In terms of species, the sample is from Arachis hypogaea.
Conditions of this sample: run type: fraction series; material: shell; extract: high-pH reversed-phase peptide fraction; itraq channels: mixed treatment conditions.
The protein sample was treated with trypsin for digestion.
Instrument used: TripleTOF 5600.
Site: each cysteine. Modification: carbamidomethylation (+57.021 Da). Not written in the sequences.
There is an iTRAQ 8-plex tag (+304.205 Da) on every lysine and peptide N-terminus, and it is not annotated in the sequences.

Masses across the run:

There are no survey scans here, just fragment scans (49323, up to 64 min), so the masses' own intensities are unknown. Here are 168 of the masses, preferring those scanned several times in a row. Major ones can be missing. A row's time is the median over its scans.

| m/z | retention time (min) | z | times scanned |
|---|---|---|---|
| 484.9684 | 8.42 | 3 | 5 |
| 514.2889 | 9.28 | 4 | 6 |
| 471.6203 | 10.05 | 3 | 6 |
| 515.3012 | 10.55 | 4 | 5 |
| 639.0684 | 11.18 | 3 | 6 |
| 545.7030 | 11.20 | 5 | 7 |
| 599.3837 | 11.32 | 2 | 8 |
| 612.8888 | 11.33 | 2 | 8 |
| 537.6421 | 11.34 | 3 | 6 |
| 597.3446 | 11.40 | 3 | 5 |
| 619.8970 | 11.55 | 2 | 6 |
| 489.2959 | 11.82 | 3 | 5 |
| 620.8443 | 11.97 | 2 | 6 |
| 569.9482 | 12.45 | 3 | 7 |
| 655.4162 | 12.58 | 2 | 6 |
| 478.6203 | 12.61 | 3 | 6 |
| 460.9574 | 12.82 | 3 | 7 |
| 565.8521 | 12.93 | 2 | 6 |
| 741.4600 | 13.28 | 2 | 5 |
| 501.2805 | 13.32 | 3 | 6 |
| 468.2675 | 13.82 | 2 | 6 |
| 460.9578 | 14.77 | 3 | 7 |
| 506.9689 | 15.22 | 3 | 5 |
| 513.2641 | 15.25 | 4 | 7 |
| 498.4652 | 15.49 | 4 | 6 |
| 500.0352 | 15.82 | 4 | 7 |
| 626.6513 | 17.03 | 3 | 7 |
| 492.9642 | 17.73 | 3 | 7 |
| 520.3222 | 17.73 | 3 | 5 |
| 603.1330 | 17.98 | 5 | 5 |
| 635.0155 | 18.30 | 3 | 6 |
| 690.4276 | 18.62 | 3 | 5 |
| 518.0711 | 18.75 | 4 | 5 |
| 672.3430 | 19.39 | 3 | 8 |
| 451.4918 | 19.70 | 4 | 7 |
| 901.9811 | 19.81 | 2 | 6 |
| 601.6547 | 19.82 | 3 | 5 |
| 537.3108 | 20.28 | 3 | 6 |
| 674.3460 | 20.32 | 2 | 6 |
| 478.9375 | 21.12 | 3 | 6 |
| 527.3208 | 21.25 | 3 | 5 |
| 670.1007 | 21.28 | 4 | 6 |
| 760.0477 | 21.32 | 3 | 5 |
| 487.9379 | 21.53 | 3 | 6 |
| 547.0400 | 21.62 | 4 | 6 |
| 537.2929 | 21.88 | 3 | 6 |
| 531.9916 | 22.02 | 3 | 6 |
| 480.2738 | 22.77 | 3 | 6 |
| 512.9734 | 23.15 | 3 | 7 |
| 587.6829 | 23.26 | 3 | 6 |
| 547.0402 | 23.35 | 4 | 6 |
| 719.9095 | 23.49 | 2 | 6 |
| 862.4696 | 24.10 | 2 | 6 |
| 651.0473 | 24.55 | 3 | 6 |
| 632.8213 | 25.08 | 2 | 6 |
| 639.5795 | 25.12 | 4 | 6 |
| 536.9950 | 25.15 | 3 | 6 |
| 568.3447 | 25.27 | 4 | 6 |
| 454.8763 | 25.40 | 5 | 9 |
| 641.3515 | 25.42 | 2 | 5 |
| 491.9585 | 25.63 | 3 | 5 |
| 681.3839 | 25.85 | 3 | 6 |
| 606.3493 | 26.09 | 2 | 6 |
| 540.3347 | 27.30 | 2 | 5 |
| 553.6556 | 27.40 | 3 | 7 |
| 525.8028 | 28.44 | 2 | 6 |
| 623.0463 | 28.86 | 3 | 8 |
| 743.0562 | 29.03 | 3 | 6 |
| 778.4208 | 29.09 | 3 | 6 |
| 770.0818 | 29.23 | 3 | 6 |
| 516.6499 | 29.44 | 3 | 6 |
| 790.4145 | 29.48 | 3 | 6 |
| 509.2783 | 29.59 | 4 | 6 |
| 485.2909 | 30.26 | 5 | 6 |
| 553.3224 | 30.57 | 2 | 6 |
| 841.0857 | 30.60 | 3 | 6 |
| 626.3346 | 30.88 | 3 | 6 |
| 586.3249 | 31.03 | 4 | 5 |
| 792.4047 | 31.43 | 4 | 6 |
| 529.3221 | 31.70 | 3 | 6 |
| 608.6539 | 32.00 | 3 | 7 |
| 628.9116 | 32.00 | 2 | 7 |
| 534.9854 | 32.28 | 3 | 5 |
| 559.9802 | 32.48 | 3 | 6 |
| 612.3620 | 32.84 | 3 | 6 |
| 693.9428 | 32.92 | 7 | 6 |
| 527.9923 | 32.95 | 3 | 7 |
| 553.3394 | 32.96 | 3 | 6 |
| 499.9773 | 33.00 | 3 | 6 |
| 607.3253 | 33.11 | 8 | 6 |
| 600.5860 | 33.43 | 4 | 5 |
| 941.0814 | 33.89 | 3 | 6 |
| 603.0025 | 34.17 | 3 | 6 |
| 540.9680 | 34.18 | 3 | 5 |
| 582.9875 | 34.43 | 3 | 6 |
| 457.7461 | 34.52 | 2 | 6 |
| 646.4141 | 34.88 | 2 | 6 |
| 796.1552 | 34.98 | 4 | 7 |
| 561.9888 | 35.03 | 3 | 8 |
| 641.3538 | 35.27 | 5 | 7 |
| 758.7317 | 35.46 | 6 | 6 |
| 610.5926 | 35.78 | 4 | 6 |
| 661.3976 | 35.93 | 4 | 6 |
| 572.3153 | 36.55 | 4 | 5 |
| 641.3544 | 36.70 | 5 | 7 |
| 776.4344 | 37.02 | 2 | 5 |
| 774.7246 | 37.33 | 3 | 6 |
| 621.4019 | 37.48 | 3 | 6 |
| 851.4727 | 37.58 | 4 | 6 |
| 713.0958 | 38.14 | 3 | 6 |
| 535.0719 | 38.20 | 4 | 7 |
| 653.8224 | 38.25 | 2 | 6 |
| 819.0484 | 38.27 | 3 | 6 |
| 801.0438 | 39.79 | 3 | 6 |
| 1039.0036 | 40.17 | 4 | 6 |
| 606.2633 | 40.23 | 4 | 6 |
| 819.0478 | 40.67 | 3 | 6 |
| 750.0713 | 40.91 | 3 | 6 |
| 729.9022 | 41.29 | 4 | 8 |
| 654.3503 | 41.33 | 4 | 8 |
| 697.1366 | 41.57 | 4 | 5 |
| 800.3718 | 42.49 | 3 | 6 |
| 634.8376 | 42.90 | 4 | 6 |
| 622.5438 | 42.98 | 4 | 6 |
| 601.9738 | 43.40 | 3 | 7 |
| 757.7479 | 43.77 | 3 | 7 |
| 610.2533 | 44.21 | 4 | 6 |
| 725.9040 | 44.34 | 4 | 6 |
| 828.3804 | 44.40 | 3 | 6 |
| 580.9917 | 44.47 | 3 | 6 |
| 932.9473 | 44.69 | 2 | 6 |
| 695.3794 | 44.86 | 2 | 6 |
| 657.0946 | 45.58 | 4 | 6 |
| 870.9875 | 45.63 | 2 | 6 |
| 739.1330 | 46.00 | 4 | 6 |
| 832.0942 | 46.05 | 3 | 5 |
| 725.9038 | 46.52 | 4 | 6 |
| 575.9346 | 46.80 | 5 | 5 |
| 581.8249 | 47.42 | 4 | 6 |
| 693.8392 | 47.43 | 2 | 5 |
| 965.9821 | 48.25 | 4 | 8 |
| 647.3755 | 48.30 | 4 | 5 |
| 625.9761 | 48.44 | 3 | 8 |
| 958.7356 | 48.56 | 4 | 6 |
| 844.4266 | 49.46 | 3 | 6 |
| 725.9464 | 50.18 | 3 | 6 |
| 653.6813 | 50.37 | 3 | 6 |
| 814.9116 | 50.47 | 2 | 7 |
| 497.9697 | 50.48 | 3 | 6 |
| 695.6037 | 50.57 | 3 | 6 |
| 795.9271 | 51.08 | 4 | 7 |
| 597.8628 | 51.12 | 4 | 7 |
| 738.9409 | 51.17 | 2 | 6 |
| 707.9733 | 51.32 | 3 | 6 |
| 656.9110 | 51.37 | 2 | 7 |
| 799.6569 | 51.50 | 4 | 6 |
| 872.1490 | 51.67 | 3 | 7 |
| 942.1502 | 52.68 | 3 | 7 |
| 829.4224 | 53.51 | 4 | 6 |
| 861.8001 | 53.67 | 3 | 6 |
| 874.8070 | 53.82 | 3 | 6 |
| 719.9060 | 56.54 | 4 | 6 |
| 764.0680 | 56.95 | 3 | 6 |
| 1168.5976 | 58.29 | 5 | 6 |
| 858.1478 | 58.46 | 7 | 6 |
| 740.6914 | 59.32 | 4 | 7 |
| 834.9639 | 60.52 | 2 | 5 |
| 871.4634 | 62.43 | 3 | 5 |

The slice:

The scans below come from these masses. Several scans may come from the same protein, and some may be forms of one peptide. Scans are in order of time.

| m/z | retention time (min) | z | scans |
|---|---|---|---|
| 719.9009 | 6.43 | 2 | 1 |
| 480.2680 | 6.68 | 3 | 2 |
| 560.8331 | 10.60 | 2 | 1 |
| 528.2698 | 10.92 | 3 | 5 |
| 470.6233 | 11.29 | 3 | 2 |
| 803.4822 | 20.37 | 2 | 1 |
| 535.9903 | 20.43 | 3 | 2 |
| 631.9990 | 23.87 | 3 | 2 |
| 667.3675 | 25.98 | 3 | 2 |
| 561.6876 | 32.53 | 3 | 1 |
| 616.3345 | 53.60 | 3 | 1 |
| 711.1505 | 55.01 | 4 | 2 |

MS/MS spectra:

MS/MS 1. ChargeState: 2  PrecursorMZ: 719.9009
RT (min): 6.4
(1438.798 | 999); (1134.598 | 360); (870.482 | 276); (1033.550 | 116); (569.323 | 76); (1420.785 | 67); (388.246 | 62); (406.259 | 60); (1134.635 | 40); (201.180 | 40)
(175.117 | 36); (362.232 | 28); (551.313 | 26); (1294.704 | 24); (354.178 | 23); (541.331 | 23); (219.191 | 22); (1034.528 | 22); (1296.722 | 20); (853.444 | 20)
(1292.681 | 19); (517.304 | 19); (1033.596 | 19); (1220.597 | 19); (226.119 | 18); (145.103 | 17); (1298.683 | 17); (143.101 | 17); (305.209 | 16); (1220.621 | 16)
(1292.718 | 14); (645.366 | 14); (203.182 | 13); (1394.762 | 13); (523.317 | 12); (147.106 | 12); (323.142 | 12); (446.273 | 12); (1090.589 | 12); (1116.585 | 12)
Assigned peaks: 175.117 y1 | 305.209 intact tag | 354.178 int. PQQ | 406.259 b1 | 446.273 y4 | 517.304 y5 | 541.331 a2 | 551.313 b2-H2O | 569.323 b2 | 645.366 y6 | 853.444 y8-NH3 | 870.482 y8 | 1033.550 y9 | 1438.798 precursor
Best candidate: TYPQQAGTIR [confident, 99%]

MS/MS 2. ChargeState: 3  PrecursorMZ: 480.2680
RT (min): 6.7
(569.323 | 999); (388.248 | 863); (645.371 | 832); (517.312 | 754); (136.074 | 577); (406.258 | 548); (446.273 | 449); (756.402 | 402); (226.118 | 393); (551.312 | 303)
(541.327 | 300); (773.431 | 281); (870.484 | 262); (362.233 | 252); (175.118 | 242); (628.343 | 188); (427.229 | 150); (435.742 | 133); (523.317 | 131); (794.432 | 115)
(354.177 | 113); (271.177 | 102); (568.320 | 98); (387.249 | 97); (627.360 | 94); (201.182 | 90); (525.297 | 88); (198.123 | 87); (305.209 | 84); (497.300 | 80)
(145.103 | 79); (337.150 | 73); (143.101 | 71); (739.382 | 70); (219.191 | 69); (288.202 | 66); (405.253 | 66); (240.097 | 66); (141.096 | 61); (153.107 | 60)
The same neutral mass as scan 1, in a different charge state and at about the same time. Shared peaks include that scan's b1, b2, y1, y4, y5, y6 and y8.
Assigned peaks: 136.074 imm. Y | 175.118 y1 | 198.123 int. PQ-CO | 226.118 int. PQ | 271.177 y2-NH3 | 288.202 y2 | 354.177 int. PQQ | 406.258 b1 | 427.229 y8-NH3^2 | 435.742 y8^2 | 446.273 y4 | 517.312 y5 | 541.327 a2 | 551.312 b2-H2O | 569.323 b2 | 627.360 y6-H2O | 628.343 y6-NH3 | 645.371 y6 | 756.402 y7-NH3 | 773.431 y7 | 794.432 b4 | 870.484 y8
Best candidate: TYPQQAGTIR [confident, 99%]

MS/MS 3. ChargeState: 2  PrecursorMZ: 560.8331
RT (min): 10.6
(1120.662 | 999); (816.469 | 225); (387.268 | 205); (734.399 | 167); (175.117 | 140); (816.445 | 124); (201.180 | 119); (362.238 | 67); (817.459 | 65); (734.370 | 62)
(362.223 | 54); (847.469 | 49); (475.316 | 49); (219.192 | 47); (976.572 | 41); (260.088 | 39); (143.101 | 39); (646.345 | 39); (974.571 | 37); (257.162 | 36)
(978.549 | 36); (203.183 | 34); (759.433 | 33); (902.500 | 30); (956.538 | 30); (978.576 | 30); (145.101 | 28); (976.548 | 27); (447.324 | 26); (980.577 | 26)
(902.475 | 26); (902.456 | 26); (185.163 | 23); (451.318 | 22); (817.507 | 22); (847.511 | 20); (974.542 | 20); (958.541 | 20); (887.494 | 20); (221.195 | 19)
Assigned peaks: 175.117 y1 | 257.162 y2-NH3 | 260.088 int. SGD | 362.238 b1 | 387.268 y3 | 447.324 a2 | 475.316 b2 | 646.345 y6 | 734.399 b5 | 759.433 y7 | 847.469 b6 | 1120.662 precursor
Best candidate: GISGDLVR [confident, 99%]

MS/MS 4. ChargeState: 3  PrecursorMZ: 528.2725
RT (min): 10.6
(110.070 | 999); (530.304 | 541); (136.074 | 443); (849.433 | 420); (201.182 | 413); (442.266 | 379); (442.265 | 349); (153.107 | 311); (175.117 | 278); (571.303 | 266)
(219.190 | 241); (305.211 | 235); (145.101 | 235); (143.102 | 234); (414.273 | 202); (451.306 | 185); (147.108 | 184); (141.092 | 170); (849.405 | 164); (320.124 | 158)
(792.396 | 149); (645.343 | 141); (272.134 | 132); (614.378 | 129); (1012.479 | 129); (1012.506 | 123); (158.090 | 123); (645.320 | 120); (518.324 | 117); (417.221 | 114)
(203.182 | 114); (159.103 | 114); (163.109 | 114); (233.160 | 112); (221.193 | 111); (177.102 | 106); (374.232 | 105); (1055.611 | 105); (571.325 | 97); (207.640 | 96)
Assigned peaks: 110.070 imm. H | 136.074 imm. Y | 158.090 y1-NH3 | 175.117 y1 | 272.134 y2-NH3 | 305.211 intact tag | 320.124 int. GFD | 414.273 a1 | 417.221 y3 | 442.266 b1 | 530.304 y4 | 571.303 b2 | 645.320 y5 | 792.396 y6 | 849.433 y7 | 1012.479 y8
Best candidate: HEYGFDLQNR [confident, 99%]

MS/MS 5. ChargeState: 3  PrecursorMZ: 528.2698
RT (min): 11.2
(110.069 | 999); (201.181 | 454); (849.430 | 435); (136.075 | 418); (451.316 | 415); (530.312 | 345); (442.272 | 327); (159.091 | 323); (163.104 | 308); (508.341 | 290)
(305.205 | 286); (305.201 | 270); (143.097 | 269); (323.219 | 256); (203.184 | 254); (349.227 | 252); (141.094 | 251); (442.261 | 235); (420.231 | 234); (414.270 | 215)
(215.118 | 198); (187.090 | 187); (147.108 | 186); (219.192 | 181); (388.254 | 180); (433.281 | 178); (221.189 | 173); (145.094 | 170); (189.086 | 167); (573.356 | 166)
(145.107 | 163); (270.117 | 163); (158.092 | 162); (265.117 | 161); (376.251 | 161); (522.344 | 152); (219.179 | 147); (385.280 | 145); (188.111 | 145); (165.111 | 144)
The same precursor as scan 4. The peaks in common include that scan's b1, y4 and y7.
Assigned peaks: 110.069 imm. H | 136.075 imm. Y | 158.092 y1-NH3 | 414.270 a1 | 442.272 b1 | 530.312 y4 | 849.430 y7
Best candidate: HEYGFDLQNR [probable, 90%]

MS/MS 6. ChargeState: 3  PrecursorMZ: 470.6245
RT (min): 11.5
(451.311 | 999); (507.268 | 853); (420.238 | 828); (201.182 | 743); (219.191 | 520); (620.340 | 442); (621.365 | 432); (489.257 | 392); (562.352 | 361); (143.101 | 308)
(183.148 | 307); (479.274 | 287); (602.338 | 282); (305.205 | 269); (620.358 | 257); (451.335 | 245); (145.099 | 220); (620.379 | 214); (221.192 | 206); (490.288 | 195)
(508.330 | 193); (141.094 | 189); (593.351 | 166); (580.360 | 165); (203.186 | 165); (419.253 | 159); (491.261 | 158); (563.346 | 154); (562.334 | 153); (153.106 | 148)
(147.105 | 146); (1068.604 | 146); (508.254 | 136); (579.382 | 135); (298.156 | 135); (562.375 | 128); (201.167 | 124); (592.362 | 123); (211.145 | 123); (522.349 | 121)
Assigned peaks: 420.238 b1 | 451.311 y1 | 479.274 a2 | 489.257 b2-H2O | 507.268 b2 | 562.352 y2-NH3 | 579.382 y2 | 592.362 a3 | 602.338 b3-H2O | 620.358 b3 | 621.365 b3 13C
Best candidate: DSLPIQK at M+1 [possible, 45%]; DSIPIQK at M+1 [possible, 45%]; SDLPLEK [unlikely, 5%]

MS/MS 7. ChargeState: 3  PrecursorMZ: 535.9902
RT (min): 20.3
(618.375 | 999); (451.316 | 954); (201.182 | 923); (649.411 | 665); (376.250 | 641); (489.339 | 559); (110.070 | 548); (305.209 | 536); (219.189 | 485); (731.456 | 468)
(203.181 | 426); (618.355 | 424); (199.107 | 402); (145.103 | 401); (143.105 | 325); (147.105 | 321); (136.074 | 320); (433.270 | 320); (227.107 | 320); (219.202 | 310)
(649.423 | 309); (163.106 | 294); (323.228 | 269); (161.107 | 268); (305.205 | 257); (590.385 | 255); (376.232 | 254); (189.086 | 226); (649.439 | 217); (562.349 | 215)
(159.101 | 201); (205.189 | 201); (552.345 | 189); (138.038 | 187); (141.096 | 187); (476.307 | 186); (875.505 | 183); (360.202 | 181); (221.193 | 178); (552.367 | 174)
Assigned peaks: 376.250 b1 | 451.316 y1 | 489.339 b2 | 552.367 y2 | 590.385 a3 | 618.375 b3 | 649.423 y3 | 731.456 b4 | 875.505 y5
Best candidate: ALEIPEPTK [confident, 99%]

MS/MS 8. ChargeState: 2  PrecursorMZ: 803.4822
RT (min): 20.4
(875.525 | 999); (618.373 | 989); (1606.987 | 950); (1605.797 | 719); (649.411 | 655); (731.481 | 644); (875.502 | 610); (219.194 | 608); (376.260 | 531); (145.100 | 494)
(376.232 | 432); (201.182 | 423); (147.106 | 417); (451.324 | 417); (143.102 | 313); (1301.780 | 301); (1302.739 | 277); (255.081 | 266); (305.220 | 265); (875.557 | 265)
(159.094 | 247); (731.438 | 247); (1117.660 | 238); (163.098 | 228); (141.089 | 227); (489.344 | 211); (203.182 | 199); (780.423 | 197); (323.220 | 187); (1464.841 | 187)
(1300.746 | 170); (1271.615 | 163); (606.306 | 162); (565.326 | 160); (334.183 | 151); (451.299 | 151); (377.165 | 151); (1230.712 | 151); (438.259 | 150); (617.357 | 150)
The same neutral mass as scan 7, in a different charge state and at about the same time. Recurring here: scan 7's b3, y1, y3 and y5.
Assigned peaks: 438.259 y5^2 | 451.324 y1 | 618.373 b3 | 649.411 y3 | 875.525 y5 | 1117.660 y7 | 1230.712 y8
Best candidate: ALEIPEPTK [probable, 95%]

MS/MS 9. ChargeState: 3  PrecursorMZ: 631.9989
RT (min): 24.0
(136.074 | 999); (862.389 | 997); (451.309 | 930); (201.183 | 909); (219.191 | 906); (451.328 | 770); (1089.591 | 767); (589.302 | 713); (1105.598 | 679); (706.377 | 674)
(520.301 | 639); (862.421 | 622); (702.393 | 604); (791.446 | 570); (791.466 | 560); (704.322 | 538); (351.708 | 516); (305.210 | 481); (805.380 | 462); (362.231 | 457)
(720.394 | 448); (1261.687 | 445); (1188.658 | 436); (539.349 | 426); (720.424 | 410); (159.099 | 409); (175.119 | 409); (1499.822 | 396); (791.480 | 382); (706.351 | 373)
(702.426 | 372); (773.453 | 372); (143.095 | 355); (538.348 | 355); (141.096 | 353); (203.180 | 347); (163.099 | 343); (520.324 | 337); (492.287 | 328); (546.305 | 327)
Assigned peaks: 175.119 y1 | 362.231 b1 | 520.301 b3 | 589.302 y5 | 704.322 y6 | 720.424 b5 | 773.453 b6-H2O | 791.466 b6 | 805.380 y7 | 862.389 y8
Best candidate: GSALSALQGTN[Deamidated]DEIGR [confident, 98%]

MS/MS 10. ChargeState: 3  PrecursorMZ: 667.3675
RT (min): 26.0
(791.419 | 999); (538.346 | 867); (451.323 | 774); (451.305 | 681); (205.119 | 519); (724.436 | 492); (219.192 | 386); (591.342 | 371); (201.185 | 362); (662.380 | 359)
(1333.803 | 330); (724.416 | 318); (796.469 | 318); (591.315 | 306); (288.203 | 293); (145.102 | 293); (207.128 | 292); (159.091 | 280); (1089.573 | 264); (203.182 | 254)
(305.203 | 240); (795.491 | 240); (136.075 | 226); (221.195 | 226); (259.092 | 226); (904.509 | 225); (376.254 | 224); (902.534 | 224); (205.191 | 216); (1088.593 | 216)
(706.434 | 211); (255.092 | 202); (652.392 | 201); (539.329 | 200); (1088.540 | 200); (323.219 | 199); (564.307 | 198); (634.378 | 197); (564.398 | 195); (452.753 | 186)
Assigned peaks: 159.091 imm. W | 451.323 y1 | 538.346 y2 | 591.342 b3 | 662.380 b4 | 724.436 y3 | 791.419 b5 | 904.509 b6 | 1088.540 b8-H2O
Best candidate: SAQAEIDSVAWSK [confident, 99%]

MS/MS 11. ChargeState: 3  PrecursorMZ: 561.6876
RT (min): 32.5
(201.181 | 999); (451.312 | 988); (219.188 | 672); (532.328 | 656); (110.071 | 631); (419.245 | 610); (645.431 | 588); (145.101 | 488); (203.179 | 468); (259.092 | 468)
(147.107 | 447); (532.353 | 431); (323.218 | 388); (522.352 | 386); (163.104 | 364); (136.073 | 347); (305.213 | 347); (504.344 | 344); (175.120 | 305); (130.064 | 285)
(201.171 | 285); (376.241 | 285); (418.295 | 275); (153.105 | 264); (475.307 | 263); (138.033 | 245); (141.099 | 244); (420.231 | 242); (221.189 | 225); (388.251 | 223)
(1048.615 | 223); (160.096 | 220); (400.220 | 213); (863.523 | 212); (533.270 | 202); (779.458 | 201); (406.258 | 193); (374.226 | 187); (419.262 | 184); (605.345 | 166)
Assigned peaks: 305.213 intact tag | 419.262 b1 | 451.312 y1 | 504.344 a2 | 522.352 y2 | 645.431 b3 | 863.523 b5 | 1048.615 b8
Best candidate: NLLFAGGALAK [confident, 99%]

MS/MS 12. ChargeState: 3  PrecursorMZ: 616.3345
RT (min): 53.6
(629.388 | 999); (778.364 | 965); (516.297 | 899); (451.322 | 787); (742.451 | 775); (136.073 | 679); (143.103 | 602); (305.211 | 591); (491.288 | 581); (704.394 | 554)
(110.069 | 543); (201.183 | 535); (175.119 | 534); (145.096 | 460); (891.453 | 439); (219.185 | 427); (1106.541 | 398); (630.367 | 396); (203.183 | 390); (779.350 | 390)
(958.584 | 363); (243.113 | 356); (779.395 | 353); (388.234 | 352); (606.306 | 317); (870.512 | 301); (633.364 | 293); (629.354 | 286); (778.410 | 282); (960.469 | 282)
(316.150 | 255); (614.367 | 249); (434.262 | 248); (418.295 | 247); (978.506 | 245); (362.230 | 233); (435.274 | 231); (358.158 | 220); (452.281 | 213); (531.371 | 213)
Assigned peaks: 175.119 y1 | 305.211 intact tag | 388.234 y3 | 491.288 b1 | 516.297 y4 | 742.451 y6 | 870.512 y7 | 960.469 b6-NH3
Best candidate: WDGNLSQLLQNVR [likely, 70%]

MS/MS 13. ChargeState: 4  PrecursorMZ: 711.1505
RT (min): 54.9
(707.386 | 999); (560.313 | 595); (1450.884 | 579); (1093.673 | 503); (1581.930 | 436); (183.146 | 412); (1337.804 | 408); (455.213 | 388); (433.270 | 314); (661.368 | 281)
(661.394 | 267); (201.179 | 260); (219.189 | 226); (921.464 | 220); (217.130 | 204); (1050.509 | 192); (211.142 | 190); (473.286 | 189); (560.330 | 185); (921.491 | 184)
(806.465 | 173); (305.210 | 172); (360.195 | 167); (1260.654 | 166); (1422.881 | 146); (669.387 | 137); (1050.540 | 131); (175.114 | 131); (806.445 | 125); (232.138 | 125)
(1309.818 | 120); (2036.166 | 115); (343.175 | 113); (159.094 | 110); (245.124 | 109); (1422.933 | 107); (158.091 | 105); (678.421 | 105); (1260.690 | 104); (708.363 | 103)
Assigned peaks: 158.091 y1-NH3 | 211.142 int. PI | 232.138 y2 | 305.210 intact tag | 343.175 y3-NH3 | 360.195 y3 | 433.270 b1 | 455.213 int. PIED | 473.286 y4 | 560.313 y5 | 661.394 b3 | 707.386 y6 | 806.445 y7 | 921.491 y8 | 1050.509 y9 | 1093.673 b4 | 1260.654 y11 | 1337.804 b6 | 1422.881 a7 | 1450.884 b7 | 1581.930 b8 | 2036.166 b12
Best candidate: QLDKPFLMPIEDVFSIQGR [confident, 99%]

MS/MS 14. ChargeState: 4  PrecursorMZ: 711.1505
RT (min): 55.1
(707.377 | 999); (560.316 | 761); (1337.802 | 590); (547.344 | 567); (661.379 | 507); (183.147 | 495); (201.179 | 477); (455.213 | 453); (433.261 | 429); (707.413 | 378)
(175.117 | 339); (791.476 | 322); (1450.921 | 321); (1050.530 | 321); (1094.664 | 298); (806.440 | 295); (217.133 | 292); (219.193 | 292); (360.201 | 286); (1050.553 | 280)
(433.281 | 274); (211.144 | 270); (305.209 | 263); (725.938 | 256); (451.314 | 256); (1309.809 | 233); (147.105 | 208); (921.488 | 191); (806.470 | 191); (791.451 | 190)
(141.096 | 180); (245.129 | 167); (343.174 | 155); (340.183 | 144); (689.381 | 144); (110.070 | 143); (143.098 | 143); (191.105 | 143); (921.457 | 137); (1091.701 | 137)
Same precursor as scan 13 and at about the same time. Shared peaks include scan 13's b3, b6, y3, y5, y6, y7, y8 and y9.
Assigned peaks: 175.117 y1 | 183.147 int. PI-CO | 211.144 int. PI | 217.133 int. PF-CO | 245.129 int. PF | 343.174 y3-NH3 | 360.201 y3 | 455.213 int. PIED | 547.344 b4^2 | 560.316 y5 | 661.379 b3 | 689.381 y6-H2O | 707.377 y6 | 725.938 b7^2 | 791.476 b8^2 | 806.440 y7 | 921.488 y8 | 1050.530 y9 | 1309.809 a6 | 1337.802 b6
Best candidate: QLDKPFLMPIEDVFSIQGR [confident, 99%]

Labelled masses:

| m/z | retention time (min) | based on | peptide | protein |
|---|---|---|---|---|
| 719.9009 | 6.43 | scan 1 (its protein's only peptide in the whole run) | TYPQQAGTIR | IF5A (rests on one peptide) |
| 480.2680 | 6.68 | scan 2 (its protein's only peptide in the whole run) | TYPQQAGTIR | IF5A (rests on one peptide) |
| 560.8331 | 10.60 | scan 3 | GISGDLVR | 5-oxoprolinase (A0A445BAM1) |
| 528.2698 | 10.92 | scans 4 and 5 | HEYGFDLQNR | 5-oxoprolinase (A0A445BAM1) |
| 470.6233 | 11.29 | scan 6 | DSLPIQK at M+1 (I or L uncertain) | RNA helicase (A0A445E6Z9) |
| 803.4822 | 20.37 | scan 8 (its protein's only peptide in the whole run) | ALEIPEPTK | YTH domain-containing protein (A0A445DS24) (rests on one peptide) |
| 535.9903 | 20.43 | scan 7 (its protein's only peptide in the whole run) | ALEIPEPTK | YTH domain-containing protein (A0A445DS24) (rests on one peptide) |
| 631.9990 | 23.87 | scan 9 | GSALSALQGTN[Deamidated]DEIGR | Elongation factor Tu (A0A444YGW9) |
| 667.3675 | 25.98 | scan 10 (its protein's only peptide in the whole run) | SAQAEIDSVAWSK | a variant or close relative of Dynamin-type G domain-containing protein (A0A445DUF4) (rests on one peptide) |
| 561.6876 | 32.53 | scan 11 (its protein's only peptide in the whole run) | NLLFAGGALAK | TFIID subunit TAF5 NTD2 domain-containing protein (A0A445B4W2) (rests on one peptide) |
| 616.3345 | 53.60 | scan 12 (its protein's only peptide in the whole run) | WDGNLSQLLQNVR (uncertain) | heme oxygenase (biliverdin-producing) (A0A445EKK2), if the peptide is right (rests on one peptide) |
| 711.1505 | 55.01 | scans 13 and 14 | QLDKPFLMPIEDVFSIQGR | Elongation factor Tu (A0A444YGW9) |

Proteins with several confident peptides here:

- Scans 3, 4 and 5: 2 peptides of 5-oxoprolinase (Ahy_A10g050848, A0A445BAM1). These scans cover residues 164-171 and 622-631 of its 1271 residues.
- Scans 9, 13 and 14: 2 peptides of Elongation factor Tu (Ahy_B06g080075, A0A444YGW9). These scans cover residues 229-244 and 264-282 of its 454 residues.